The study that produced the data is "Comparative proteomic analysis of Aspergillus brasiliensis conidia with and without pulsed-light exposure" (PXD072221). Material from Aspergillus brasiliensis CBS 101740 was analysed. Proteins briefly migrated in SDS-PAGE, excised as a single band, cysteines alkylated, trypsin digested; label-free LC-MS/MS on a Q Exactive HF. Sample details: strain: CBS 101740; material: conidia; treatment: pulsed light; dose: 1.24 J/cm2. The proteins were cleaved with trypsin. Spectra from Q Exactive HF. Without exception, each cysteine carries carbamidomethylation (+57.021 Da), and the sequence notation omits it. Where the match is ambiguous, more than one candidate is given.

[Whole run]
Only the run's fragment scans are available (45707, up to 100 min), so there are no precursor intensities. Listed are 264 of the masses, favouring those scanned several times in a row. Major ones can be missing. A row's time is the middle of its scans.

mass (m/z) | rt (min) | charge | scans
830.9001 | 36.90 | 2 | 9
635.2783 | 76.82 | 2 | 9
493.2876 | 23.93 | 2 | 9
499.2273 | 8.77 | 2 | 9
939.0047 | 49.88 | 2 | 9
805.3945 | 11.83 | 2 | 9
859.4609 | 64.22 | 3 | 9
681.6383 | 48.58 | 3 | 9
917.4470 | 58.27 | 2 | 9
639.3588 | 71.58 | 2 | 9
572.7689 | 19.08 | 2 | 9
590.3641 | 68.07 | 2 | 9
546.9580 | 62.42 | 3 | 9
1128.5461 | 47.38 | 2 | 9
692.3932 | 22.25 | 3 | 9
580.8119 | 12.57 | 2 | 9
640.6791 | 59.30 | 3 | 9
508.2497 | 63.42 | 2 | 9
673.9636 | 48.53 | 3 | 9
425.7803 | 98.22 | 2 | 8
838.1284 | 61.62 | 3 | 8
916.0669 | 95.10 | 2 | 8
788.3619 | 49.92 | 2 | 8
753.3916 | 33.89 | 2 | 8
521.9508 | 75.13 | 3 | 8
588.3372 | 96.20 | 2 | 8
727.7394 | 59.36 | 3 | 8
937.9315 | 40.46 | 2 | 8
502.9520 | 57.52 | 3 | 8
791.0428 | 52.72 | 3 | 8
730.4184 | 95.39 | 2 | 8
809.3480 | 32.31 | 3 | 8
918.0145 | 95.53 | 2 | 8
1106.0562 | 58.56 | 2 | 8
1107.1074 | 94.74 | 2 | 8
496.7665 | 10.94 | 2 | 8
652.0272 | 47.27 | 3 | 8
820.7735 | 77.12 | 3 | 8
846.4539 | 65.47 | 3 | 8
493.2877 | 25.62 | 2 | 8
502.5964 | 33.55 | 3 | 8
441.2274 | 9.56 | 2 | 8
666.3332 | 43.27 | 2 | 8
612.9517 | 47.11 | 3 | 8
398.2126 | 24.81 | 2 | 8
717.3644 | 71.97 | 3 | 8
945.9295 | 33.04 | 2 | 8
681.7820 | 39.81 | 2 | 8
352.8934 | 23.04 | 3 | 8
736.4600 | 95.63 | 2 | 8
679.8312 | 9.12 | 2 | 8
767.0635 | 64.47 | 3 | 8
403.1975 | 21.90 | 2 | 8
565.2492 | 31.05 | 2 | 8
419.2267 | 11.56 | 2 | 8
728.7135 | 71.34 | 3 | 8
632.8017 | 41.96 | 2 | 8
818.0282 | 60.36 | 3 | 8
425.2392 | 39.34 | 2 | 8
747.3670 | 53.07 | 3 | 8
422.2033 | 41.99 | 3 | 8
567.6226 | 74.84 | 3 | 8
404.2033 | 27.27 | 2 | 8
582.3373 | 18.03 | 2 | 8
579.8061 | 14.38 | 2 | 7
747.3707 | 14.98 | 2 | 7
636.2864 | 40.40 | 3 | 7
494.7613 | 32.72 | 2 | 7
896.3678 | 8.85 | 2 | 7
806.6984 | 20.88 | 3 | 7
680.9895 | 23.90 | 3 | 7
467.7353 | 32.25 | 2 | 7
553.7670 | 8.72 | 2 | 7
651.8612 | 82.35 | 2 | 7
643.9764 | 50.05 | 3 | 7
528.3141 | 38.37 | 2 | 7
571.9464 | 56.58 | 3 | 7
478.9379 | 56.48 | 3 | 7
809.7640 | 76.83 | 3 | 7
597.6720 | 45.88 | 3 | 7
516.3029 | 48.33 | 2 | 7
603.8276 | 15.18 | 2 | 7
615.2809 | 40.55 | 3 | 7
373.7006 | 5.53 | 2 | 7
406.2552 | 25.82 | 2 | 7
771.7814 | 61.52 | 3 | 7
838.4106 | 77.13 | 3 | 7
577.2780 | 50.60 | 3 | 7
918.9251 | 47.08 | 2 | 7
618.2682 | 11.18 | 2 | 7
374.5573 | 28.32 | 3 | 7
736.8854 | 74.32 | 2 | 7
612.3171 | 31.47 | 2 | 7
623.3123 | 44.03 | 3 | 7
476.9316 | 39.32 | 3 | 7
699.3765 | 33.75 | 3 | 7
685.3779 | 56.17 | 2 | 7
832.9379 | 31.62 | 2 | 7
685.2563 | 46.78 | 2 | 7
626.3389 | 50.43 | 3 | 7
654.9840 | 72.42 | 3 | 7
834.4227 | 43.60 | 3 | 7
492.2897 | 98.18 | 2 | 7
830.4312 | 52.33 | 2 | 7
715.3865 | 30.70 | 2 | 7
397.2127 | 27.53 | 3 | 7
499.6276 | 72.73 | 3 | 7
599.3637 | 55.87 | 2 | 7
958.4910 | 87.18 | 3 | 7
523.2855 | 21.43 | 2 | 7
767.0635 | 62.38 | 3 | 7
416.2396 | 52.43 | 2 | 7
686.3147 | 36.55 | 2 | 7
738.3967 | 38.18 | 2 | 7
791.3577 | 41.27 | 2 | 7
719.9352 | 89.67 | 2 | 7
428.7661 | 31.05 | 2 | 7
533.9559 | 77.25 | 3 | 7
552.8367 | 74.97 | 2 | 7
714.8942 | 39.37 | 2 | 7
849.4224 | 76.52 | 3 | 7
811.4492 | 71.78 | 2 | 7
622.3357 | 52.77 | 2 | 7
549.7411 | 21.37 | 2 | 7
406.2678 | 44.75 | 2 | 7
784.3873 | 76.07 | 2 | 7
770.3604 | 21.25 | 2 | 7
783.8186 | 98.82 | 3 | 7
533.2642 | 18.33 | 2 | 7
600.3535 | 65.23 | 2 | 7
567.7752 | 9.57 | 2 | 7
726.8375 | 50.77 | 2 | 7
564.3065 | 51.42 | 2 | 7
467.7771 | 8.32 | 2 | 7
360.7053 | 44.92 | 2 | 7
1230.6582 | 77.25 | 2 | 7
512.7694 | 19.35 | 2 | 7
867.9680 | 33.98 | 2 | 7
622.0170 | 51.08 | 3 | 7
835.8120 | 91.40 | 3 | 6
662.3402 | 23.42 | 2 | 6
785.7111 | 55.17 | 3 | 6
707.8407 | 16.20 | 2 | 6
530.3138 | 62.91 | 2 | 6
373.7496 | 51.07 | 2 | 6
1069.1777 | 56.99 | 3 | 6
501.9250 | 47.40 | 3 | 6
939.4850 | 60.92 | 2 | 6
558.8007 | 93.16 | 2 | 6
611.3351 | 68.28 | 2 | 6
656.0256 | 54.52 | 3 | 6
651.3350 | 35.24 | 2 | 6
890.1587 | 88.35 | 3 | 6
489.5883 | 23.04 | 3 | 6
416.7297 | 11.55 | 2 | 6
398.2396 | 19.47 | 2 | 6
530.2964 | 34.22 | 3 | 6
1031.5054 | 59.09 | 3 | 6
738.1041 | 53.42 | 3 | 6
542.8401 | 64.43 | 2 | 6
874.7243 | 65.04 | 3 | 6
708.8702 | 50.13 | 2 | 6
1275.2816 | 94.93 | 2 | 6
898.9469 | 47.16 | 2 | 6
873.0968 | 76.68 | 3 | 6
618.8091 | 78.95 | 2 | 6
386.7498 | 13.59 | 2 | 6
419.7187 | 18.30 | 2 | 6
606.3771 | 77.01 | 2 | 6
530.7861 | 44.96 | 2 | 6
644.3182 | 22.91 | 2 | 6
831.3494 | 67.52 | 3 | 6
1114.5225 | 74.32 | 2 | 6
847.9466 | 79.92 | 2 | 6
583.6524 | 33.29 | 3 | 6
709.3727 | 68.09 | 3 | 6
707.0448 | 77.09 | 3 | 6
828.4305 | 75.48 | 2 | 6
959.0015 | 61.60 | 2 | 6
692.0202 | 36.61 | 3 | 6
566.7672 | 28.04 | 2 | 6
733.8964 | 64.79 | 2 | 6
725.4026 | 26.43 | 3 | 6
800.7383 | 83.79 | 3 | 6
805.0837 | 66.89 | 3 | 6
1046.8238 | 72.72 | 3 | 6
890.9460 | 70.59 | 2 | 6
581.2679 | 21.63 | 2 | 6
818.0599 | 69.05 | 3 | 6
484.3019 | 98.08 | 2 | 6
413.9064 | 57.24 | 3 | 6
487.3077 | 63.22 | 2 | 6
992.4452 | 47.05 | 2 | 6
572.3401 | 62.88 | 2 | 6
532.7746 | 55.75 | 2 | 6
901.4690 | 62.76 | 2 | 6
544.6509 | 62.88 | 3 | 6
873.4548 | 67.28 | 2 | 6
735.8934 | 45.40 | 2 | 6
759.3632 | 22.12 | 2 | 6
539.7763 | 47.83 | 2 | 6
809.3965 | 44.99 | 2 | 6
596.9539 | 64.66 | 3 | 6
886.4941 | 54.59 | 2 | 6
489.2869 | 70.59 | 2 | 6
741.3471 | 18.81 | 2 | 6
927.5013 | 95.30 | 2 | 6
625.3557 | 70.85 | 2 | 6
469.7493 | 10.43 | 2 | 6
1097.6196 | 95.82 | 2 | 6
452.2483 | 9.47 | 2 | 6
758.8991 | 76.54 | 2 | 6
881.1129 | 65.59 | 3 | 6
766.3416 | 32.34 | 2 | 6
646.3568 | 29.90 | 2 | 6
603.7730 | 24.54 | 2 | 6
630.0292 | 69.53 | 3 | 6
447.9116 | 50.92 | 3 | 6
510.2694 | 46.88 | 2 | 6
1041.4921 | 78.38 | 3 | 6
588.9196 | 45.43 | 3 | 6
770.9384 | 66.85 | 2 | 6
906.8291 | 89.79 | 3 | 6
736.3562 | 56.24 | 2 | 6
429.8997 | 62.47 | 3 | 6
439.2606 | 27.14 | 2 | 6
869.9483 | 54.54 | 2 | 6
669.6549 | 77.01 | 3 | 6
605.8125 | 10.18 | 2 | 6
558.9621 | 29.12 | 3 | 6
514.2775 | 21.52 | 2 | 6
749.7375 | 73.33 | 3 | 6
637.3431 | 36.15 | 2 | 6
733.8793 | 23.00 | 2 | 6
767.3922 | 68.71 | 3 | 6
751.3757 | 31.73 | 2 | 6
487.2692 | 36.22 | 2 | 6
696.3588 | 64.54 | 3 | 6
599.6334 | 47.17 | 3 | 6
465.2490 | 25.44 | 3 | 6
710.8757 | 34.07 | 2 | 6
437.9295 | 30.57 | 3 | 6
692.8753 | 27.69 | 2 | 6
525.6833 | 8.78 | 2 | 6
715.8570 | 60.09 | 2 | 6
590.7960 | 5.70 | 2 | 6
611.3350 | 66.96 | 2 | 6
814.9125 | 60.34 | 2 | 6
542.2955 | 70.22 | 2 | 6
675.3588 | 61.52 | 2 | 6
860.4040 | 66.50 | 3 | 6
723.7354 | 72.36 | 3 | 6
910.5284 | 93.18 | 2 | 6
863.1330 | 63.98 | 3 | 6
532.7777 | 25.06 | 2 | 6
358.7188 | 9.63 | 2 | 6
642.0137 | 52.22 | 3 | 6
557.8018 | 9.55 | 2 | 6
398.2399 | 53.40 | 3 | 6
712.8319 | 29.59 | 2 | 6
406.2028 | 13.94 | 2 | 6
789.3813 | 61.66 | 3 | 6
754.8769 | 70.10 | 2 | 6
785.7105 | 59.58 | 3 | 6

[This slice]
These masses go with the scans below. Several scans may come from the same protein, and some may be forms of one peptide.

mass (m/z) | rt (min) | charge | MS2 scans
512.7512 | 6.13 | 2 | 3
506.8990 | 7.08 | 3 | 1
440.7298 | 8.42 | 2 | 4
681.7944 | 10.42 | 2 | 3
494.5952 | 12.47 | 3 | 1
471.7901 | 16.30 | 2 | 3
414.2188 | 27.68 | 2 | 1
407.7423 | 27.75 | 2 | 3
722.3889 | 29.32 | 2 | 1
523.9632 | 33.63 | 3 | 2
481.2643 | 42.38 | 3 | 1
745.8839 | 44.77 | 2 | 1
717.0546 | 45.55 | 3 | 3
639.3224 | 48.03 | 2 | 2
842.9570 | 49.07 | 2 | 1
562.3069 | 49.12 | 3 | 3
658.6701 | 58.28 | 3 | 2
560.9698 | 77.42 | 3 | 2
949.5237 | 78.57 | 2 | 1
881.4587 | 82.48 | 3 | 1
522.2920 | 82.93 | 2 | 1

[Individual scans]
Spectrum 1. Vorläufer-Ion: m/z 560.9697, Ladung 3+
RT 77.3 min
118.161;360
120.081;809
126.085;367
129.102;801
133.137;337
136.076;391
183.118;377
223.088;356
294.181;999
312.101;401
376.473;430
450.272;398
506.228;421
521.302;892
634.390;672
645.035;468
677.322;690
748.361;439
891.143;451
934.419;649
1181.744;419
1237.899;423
Candidate peptides:
- GGFKDTAAADLLAGVFK (90%)
Protein: acetyl-CoA C-acyltransferase (ASPBRDRAFT_153816, A0A1L9UH23)
Assignments:
* 120.081 = imm F
* 129.102 = y1-H2O
* 294.181 = y2
* 450.272 = y4
* 521.302 = y5
* 634.390 = y6
* 677.322 = b7
* 748.361 = b8
* 934.419 = b10

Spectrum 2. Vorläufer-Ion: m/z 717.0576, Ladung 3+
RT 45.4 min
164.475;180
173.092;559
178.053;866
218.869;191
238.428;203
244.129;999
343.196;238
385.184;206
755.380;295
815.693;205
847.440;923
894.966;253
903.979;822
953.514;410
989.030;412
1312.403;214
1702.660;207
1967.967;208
Candidate peptides:
- TAAVLALTEVRSEDKAEFAK (90%)
Protein: 60S ribosomal protein L7A (ASPBRDRAFT_73682, A0A1L9UNP3)
Assignments:
* 173.092 = b2
* 244.129 = b3
* 343.196 = b4
* 755.380 = y13^2
* 847.440 = y15^2
* 894.966 = y16-H2O^2
* 903.979 = y16^2
* 953.514 = y17^2
* 989.030 = y18^2

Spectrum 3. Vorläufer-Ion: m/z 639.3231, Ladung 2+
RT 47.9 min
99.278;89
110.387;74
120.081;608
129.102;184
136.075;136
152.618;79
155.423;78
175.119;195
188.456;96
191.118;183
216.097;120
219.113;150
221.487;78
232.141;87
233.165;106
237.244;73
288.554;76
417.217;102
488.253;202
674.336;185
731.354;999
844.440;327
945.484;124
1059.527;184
Candidate peptides:
- FANTLGWANAGR (99%)
Protein: Thioredoxin peroxidase (ASPBRDRAFT_590302, A0A1L9UKP1)
Assignments:
* 120.081 = imm F
* 175.119 = y1
* 191.118 = a2
* 216.097 = int. NT
* 219.113 = b2
* 232.141 = y2
* 417.217 = y4
* 488.253 = y5
* 674.336 = y6
* 731.354 = y7
* 844.440 = y8
* 945.484 = y9
* 1059.527 = y10

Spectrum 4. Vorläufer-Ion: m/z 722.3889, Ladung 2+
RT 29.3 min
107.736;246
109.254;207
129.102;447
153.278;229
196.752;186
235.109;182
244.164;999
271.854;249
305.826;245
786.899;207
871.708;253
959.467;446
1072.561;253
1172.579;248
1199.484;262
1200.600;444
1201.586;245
Candidate peptides:
- ARNFGIGQDIQPK (90%)
Protein: 60S ribosomal protein L7A (ASPBRDRAFT_73682, A0A1L9UNP3)
Assignments:
* 129.102 = y1-H2O
* 244.164 = y2
* 959.467 = b9
* 1072.561 = b10
* 1200.600 = b11

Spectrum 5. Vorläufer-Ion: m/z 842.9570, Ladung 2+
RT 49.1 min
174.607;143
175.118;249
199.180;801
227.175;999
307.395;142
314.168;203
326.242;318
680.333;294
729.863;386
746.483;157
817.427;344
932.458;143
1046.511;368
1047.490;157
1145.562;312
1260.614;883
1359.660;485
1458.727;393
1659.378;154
Candidate peptides:
- IIVVDVNDGKEAWAR (99%)
Protein: S-(hydroxymethyl)glutathione dehydrogenase (ASPBRDRAFT_33715, A0A1L9U8G9)
Assignments:
* 175.118 = y1
* 199.180 = a2
* 227.175 = b2
* 314.168 = int. VVD
* 326.242 = b3
* 680.333 = y12^2
* 729.863 = y13^2
* 817.427 = y7
* 932.458 = y8
* 1145.562 = y10
* 1359.660 = y12
* 1458.727 = y13

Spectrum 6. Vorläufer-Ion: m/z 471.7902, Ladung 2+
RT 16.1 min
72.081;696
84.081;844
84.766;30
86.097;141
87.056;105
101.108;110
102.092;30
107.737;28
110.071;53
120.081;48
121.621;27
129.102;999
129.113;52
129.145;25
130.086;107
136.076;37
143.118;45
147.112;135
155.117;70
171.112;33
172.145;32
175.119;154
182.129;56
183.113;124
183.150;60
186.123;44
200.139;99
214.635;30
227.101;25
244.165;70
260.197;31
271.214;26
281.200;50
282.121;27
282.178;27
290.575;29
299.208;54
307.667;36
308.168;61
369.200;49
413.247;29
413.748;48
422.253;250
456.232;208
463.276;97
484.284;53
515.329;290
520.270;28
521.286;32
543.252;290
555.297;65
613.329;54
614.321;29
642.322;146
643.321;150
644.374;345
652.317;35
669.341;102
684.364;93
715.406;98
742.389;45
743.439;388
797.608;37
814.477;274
Candidate peptides:
- KAVEGAIRV (99%)
Protein: 60S ribosomal protein L7A (ASPBRDRAFT_73682, A0A1L9UNP3)
Assignments:
* 72.081 = imm V
* 84.081 = imm K-NH3
* 86.097 = imm L/I
* 101.108 = a1
* 129.113 = imm R
* 172.145 = a2
* 182.129 = b2-H2O
* 183.113 = b2-NH3
* 200.139 = b2
* 271.214 = a3
* 281.200 = b3-H2O
* 282.178 = b3-NH3
* 299.208 = b3
* 413.247 = b8^2
* 463.276 = precursor-NH3^2
* 515.329 = y5
* 644.374 = y6
* 743.439 = y7
* 814.477 = y8

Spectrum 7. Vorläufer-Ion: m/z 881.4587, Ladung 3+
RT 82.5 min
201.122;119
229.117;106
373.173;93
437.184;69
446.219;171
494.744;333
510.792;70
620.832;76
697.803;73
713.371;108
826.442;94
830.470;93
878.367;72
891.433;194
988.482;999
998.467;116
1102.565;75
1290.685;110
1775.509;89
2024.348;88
Candidate peptides:
- SGIDPSLVNDISVGSVLPPGGGATEFR as its M+1 isotope (60%)
Protein: acetyl-CoA C-acyltransferase (ASPBRDRAFT_153816, A0A1L9UH23), if the peptide is right
Assignments:
* 201.122 = int. SL
* 229.117 = int. ID
* 373.173 = b4
* 446.219 = y9^2
* 494.744 = y10^2
* 713.371 = y15-H2O^2
* 891.433 = y9
* 988.482 = y10
* 998.467 = b10

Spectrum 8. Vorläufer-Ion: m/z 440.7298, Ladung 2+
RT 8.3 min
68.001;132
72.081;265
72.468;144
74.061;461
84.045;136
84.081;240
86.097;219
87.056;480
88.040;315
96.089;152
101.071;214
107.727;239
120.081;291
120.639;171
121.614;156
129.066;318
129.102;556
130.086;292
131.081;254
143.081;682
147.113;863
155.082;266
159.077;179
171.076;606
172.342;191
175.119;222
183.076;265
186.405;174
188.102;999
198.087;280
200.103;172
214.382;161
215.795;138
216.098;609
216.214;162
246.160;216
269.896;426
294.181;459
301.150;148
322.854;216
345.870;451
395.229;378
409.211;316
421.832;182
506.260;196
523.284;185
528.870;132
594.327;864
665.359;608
Candidate peptides:
- NTAAQTFK (99%)
Protein: 60S ribosomal protein L7A (ASPBRDRAFT_73682, A0A1L9UNP3)
Assignments:
* 74.061 = imm T
* 84.045 = imm Q-NH3
* 84.081 = imm K-NH3
* 87.056 = a1
* 101.071 = imm Q
* 120.081 = imm F
* 129.102 = y1-H2O
* 130.086 = y1-NH3
* 143.081 = int. AA
* 147.113 = y1
* 188.102 = a2
* 198.087 = b2-H2O
* 200.103 = int. AQ
* 216.098 = b2
* 294.181 = y2
* 301.150 = int. AQT
* 395.229 = y3
* 506.260 = y4-NH3
* 523.284 = y4
* 594.327 = y5
* 665.359 = y6

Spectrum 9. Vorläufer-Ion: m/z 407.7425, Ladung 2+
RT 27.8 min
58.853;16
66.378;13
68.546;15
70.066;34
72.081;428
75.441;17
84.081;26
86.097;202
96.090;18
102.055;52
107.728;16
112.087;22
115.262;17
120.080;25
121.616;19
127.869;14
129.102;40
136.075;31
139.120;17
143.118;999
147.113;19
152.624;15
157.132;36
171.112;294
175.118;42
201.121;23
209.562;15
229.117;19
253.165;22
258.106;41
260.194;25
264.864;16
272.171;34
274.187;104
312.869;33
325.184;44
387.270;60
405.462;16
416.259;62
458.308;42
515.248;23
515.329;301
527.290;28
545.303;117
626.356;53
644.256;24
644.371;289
Relative to scan 6, the neutral mass is about 128.10 Da lighter. Recurring here: that scan's y5 and y6. Moved by the same mass: that scan's b3 to 171.112 (b2 here).
Candidate peptides:
- AVEGAIRV (85%)
Protein: 60S ribosomal protein L7A (ASPBRDRAFT_73682, A0A1L9UNP3)
Assignments:
* 72.081 = imm V
* 86.097 = imm L/I
* 102.055 = imm E
* 112.087 = imm R-NH3
* 143.118 = a2
* 171.112 = b2
* 201.121 = int. VE-CO
* 229.117 = int. VE
* 258.106 = int. EGA
* 274.187 = y2
* 387.270 = y3
* 458.308 = y4
* 515.329 = y5
* 626.356 = y6-H2O
* 644.371 = y6

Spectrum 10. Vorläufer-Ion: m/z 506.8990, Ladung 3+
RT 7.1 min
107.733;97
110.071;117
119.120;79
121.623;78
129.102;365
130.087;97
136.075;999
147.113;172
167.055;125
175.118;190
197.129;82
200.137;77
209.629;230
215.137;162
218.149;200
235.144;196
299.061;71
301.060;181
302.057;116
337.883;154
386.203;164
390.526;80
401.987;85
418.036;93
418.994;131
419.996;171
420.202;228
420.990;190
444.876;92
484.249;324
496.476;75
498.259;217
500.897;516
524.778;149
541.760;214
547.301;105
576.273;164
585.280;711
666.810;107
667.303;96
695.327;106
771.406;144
Candidate peptides:
- EGYSDKYEESRR (99%)
Protein: 60S ribosomal protein L7A (ASPBRDRAFT_73682, A0A1L9UNP3)
Assignments:
* 136.075 = imm Y
* 175.118 = y1
* 209.629 = y3^2
* 420.202 = y6^2
* 444.876 = y10^3
* 484.249 = y7^2
* 500.897 = precursor-H2O^3
* 541.760 = y8^2
* 576.273 = y9-H2O^2
* 585.280 = y9^2
* 666.810 = y10^2
* 695.327 = y11^2

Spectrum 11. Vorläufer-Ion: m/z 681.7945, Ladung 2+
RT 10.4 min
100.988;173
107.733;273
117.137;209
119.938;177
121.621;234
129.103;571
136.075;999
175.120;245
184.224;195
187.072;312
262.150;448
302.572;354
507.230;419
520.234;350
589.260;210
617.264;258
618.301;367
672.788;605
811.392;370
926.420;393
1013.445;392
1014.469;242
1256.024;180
Compared with scan 10, this peptide measures about 156.10 Da lighter. Recurring here: scan 10's y1. Moved by the same mass, divided by the ion's charge: that scan's y9^2 to 507.230 (y8^2 here), y11^2 to 617.264 (y10^2 here).
Candidate peptides:
- EGYSDKYEESR (99%)
Protein: 60S ribosomal protein L7A (ASPBRDRAFT_73682, A0A1L9UNP3)
Assignments:
* 136.075 = imm Y
* 175.120 = y1
* 187.072 = b2
* 262.150 = y2
* 507.230 = y8^2
* 520.234 = y4
* 617.264 = y10^2
* 672.788 = precursor-H2O^2
* 811.392 = y6
* 926.420 = y7
* 1013.445 = y8

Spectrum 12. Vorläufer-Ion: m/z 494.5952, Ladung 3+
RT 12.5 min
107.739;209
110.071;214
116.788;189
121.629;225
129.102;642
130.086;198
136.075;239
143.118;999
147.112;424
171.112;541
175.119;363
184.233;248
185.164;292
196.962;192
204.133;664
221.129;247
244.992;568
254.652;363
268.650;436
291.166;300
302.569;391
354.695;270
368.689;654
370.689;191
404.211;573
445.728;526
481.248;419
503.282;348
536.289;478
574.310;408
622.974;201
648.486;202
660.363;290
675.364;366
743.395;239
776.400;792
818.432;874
Candidate peptides:
- ERLHAEATAVAEGK (99%)
Protein: 60S ribosomal protein L7A (ASPBRDRAFT_73682, A0A1L9UNP3)
Assignments:
* 110.071 = imm H
* 129.102 = y1-H2O
* 130.086 = y1-NH3
* 147.112 = y1
* 204.133 = y2
* 268.650 = b4^2
* 368.689 = b6^2
* 404.211 = y4
* 445.728 = b8-H2O^2
* 481.248 = b9-H2O^2
* 503.282 = y5
* 536.289 = b4
* 574.310 = y6
* 675.364 = y7

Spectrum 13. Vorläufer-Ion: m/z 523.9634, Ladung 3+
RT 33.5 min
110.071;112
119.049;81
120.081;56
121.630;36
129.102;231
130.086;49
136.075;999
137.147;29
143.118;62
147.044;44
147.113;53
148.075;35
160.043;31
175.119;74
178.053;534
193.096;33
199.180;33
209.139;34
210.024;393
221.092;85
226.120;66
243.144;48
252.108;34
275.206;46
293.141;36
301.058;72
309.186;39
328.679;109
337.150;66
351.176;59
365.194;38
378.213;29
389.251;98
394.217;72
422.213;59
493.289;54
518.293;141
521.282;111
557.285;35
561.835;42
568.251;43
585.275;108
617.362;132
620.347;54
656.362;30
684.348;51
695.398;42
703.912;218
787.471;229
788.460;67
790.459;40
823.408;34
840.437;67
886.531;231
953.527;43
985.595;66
Candidate peptides:
- YGLNHVVGLVENKK (99%)
Protein: 60S ribosomal protein L7A (ASPBRDRAFT_73682, A0A1L9UNP3)
Assignments:
* 110.071 = imm H
* 129.102 = y1-H2O
* 130.086 = y1-NH3
* 136.075 = imm Y
* 147.113 = y1
* 193.096 = a2
* 221.092 = b2
* 243.144 = int. NK
* 252.108 = int. NH
* 275.206 = y2
* 293.141 = b5^2
* 309.186 = y5^2
* 351.176 = int. NHV
* 365.194 = int. LNH
* 389.251 = y3
* 422.213 = int. GLNH
* 518.293 = y4
* 557.285 = a5
* 561.835 = y10^2
* 568.251 = b5-NH3
* 585.275 = b5
* 617.362 = y5
* 684.348 = b6
* 695.398 = y13-NH3^2
* 703.912 = y13^2
* 787.471 = y7
* 823.408 = b8-NH3
* 840.437 = b8
* 886.531 = y8
* 953.527 = b9
* 985.595 = y9

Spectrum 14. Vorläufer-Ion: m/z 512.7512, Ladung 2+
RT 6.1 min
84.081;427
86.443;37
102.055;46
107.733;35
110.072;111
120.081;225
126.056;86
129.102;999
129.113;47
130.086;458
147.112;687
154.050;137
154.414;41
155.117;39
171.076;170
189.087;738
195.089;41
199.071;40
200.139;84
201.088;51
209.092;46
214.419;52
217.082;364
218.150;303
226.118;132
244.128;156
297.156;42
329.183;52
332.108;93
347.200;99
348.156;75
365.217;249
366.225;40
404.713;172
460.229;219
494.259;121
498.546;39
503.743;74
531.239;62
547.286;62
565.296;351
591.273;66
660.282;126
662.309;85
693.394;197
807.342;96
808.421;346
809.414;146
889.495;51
Candidate peptides:
- SEDKAEFAK (99%)
Protein: 60S ribosomal protein L7A (ASPBRDRAFT_73682, A0A1L9UNP3)
Assignments:
* 84.081 = imm K-NH3
* 102.055 = imm E
* 120.081 = imm F
* 129.102 = y1-H2O
* 130.086 = y1-NH3
* 147.112 = y1
* 189.087 = a2
* 199.071 = b2-H2O
* 200.139 = y2-H2O
* 201.088 = int. AE
* 217.082 = b2
* 218.150 = y2
* 244.128 = int. DK
* 329.183 = int. KAE
* 332.108 = b3
* 347.200 = y6^2
* 348.156 = int. AEF
* 365.217 = y3
* 404.713 = y7^2
* 460.229 = y8-H2O^2
* 494.259 = y4
* 503.743 = precursor-H2O^2
* 531.239 = b5
* 547.286 = y5-H2O
* 565.296 = y5
* 660.282 = b6
* 693.394 = y6
* 807.342 = b7
* 808.421 = y7

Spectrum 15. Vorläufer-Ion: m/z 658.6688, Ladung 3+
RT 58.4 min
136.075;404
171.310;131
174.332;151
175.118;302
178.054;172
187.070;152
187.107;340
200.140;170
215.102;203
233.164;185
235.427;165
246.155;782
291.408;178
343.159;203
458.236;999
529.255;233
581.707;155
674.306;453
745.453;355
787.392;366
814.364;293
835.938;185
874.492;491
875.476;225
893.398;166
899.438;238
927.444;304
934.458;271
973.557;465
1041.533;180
Candidate peptides:
- ANNVKGDDILFLTDPDAR (90%)
Protein: Thioredoxin peroxidase (ASPBRDRAFT_590302, A0A1L9UKP1)
Assignments:
* 175.118 = y1
* 187.070 = int. DA
* 246.155 = y2
* 458.236 = y4
* 674.306 = y6
* 787.392 = y7
* 814.364 = b8
* 927.444 = b9
* 934.458 = y8
Another precursor seems to contribute: DVQVETVTGVLR (2+, m/z 658.36): b2 215.102, b3 343.159, y7 745.453, y8 874.492, y9 973.557

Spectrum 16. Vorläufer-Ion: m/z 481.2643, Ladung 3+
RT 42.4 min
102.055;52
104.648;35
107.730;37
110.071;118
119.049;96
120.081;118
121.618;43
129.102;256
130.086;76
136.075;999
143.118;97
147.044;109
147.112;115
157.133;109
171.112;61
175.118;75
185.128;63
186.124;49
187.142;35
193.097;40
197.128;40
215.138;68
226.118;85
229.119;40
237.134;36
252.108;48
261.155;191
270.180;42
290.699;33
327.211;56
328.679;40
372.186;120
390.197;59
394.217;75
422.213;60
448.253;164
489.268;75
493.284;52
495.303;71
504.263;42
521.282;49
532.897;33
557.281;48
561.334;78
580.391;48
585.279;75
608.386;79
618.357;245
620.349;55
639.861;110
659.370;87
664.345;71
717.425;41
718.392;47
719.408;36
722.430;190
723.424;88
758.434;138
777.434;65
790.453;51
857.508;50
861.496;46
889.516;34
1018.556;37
Relative to scan 13, this peptide measures about 128.10 Da lighter. The peaks in common include that scan's b5 and y1. Moved by the same mass: that scan's y3 to 261.155 (y2 here), y4 to 390.197 (y3 here), y5 to 489.268 (y4 here), y7 to 659.370 (y6 here), y8 to 758.434 (y7 here).
Candidate peptides:
- YGLNHVVGLVENK (99%)
Protein: 60S ribosomal protein L7A (ASPBRDRAFT_73682, A0A1L9UNP3)
Assignments:
* 102.055 = imm E
* 110.071 = imm H
* 129.102 = y1-H2O
* 130.086 = y1-NH3
* 136.075 = imm Y
* 147.112 = y1
* 193.097 = a2
* 261.155 = y2
* 270.180 = int. VGL
* 372.186 = y3-H2O
* 390.197 = y3
* 422.213 = int. GLNH
* 489.268 = y4
* 557.281 = a5
* 585.279 = b5
* 639.861 = y12^2
* 659.370 = y6
* 758.434 = y7
* 857.508 = y8

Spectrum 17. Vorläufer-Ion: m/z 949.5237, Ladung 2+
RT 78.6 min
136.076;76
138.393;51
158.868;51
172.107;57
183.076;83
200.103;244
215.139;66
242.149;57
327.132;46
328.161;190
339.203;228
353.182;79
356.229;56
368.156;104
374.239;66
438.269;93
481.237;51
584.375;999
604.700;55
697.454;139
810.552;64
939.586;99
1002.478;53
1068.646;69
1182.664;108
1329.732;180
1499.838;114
Candidate peptides:
- AQQAGLFNEEIIPLQVK (99%)
Protein: acetyl-CoA C-acyltransferase (ASPBRDRAFT_153816, A0A1L9UH23)
Assignments:
* 172.107 = a2
* 183.076 = b2-NH3
* 200.103 = b2
* 242.149 = int. LQ
* 328.161 = b3
* 339.203 = int. PLQ
* 356.229 = y3-H2O
* 374.239 = y3
* 438.269 = int. PLQV
* 584.375 = y5
* 697.454 = y6
* 810.552 = y7
* 939.586 = y8
* 1068.646 = y9
* 1182.664 = y10
* 1329.732 = y11
* 1499.838 = y13

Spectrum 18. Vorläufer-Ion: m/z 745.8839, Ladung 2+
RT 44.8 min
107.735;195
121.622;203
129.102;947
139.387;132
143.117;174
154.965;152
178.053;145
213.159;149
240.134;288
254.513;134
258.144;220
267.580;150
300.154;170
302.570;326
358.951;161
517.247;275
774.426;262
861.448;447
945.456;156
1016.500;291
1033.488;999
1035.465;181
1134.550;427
Candidate peptides:
- VASVSADSPGFLANR (90%)
Protein: 3-hydroxybutyryl-CoA dehydrogenase (ASPBRDRAFT_35958, A0A1L9UYZ3)
Assignments:
* 143.117 = a2
* 240.134 = b3-H2O
* 258.144 = b3
* 774.426 = y7
* 861.448 = y8
* 1134.550 = y11

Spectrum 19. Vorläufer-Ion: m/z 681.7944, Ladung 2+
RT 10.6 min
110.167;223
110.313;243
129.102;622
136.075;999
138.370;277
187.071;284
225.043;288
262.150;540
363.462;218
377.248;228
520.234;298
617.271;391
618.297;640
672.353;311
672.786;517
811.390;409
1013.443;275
Same precursor as scan 11 and at about the same time. Shared peaks include that scan's b2, y2, y4, y6, y8 and y10^2.
Candidate peptides:
- EGYSDKYEESR (99%)
Protein: 60S ribosomal protein L7A (ASPBRDRAFT_73682, A0A1L9UNP3)
Assignments:
* 136.075 = imm Y
* 187.071 = b2
* 262.150 = y2
* 520.234 = y4
* 617.271 = y10^2
* 672.786 = precursor-H2O^2
* 811.390 = y6
* 1013.443 = y8

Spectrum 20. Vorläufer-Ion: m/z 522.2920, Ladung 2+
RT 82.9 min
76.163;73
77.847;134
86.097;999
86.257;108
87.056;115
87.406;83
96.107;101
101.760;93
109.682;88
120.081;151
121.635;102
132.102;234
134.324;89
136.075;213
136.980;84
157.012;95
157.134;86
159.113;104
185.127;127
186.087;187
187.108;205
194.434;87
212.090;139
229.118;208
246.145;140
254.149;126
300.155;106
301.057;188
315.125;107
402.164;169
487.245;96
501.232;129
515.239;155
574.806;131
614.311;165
Candidate peptides:
- VSGADAILANL (99%)
Protein: Thioredoxin peroxidase (ASPBRDRAFT_590302, A0A1L9UKP1)
Assignments:
* 86.097 = imm L/I
* 87.056 = imm N
* 132.102 = y1
* 157.134 = int. AI-CO
* 159.113 = a2
* 185.127 = int. AI
* 186.087 = int. AN
* 187.108 = b2
* 229.118 = y2-NH3
* 246.145 = y2
* 300.155 = y3-NH3
* 501.232 = b6
* 614.311 = b7

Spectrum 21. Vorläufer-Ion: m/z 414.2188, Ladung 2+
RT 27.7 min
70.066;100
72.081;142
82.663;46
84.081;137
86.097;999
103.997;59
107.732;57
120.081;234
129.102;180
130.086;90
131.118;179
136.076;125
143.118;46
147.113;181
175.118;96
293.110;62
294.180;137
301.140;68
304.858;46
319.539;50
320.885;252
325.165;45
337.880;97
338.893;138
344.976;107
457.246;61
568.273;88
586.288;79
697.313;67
Candidate peptides:
- AAVEYFK (98%)
Protein: Alpha-glucuronidase (aguA, A0A1L9V053)
Assignments:
* 72.081 = imm V
* 84.081 = imm K-NH3
* 120.081 = imm F
* 129.102 = y1-H2O
* 130.086 = y1-NH3
* 136.076 = imm Y
* 147.113 = y1
* 294.180 = y2
* 457.246 = y3
* 568.273 = y4-H2O
* 586.288 = y4

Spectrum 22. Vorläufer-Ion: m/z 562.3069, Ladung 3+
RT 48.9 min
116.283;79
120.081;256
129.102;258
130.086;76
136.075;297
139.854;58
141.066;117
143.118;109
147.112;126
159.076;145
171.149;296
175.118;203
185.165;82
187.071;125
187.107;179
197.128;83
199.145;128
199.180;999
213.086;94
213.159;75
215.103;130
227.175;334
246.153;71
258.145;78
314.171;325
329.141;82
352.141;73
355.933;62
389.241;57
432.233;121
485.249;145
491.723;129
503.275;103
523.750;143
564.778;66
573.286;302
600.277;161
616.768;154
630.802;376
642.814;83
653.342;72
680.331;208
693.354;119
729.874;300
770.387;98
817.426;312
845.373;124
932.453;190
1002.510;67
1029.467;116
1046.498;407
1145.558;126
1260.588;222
Same neutral mass as scan 5, at another charge and at about the same time. Shared peaks include that scan's b2, y1, y7, y8, y10, y12^2 and y13^2.
Candidate peptides:
- IIVVDVNDGKEAWAR (99%)
Protein: S-(hydroxymethyl)glutathione dehydrogenase (ASPBRDRAFT_33715, A0A1L9U8G9)
Assignments:
* 171.149 = int. VV-CO
* 175.118 = y1
* 185.165 = int. IV-CO
* 187.107 = int. VD-CO
* 199.145 = int. VV
* 199.180 = a2
* 213.159 = int. IV
* 215.103 = int. VD
* 227.175 = b2
* 246.153 = y2
* 258.145 = int. KE
* 314.171 = int. VVD
* 329.141 = int. DVN
* 432.233 = y3
* 503.275 = y4
* 523.750 = y9^2
* 564.778 = y10-NH3^2
* 573.286 = y10^2
* 630.802 = y11^2
* 680.331 = y12^2
* 729.874 = y13^2
* 817.426 = y7
* 932.453 = y8
* 1029.467 = y9-NH3
* 1046.498 = y9
* 1145.558 = y10
* 1260.588 = y11

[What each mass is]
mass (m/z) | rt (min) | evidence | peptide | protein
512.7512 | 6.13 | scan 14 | SEDKAEFAK | 60S ribosomal protein L7A (A0A1L9UNP3)
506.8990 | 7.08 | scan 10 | EGYSDKYEESRR | 60S ribosomal protein L7A (A0A1L9UNP3)
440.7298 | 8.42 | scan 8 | NTAAQTFK | 60S ribosomal protein L7A (A0A1L9UNP3)
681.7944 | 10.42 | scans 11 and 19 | EGYSDKYEESR | 60S ribosomal protein L7A (A0A1L9UNP3)
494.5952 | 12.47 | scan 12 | ERLHAEATAVAEGK | 60S ribosomal protein L7A (A0A1L9UNP3)
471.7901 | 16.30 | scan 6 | KAVEGAIRV | 60S ribosomal protein L7A (A0A1L9UNP3)
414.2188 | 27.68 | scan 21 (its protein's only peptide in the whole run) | AAVEYFK | aguA (rests on one peptide)
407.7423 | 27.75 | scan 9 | AVEGAIRV | 60S ribosomal protein L7A (A0A1L9UNP3)
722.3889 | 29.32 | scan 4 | ARNFGIGQDIQPK | 60S ribosomal protein L7A (A0A1L9UNP3)
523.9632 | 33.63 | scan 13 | YGLNHVVGLVENKK | 60S ribosomal protein L7A (A0A1L9UNP3)
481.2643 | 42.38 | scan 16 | YGLNHVVGLVENK | 60S ribosomal protein L7A (A0A1L9UNP3)
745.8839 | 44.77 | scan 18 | VASVSADSPGFLANR | 3-hydroxybutyryl-CoA dehydrogenase (A0A1L9UYZ3)
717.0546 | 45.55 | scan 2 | TAAVLALTEVRSEDKAEFAK | 60S ribosomal protein L7A (A0A1L9UNP3)
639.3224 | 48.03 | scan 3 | FANTLGWANAGR | Thioredoxin peroxidase (A0A1L9UKP1)
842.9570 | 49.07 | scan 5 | IIVVDVNDGKEAWAR | S-(hydroxymethyl)glutathione dehydrogenase (A0A1L9U8G9)
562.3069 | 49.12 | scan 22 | IIVVDVNDGKEAWAR | S-(hydroxymethyl)glutathione dehydrogenase (A0A1L9U8G9)
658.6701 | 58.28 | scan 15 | ANNVKGDDILFLTDPDAR | Thioredoxin peroxidase (A0A1L9UKP1)
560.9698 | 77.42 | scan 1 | GGFKDTAAADLLAGVFK | acetyl-CoA C-acyltransferase (A0A1L9UH23)
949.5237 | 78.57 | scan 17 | AQQAGLFNEEIIPLQVK | acetyl-CoA C-acyltransferase (A0A1L9UH23)
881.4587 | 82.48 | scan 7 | SGIDPSLVNDISVGSVLPPGGGATEFR as its M+1 isotope (uncertain) | acetyl-CoA C-acyltransferase (A0A1L9UH23), if the peptide is right
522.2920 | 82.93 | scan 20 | VSGADAILANL | Thioredoxin peroxidase (A0A1L9UKP1)

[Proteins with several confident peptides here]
- Scans 1 and 17: 2 peptides of acetyl-CoA C-acyltransferase (ASPBRDRAFT_153816, A0A1L9UH23). These scans cover residues 50-66 and 210-226 of its 419 residues. Scan 7 may belong here too.
- Scans 2, 4, 6, 8, 9, 10, 11, 12, 13, 14, 16 and 19: 11 peptides of 60S ribosomal protein L7A (ASPBRDRAFT_73682, A0A1L9UNP3). These scans cover residues 214-226, 268-275, 290-303, 317-330, 377-396, 403-414 and 434-442 of its 442 residues.
- Scans 3, 15 and 20: 3 peptides of Thioredoxin peroxidase (ASPBRDRAFT_590302, A0A1L9UKP1). These scans cover residues 100-129 and 156-166 of its 166 residues.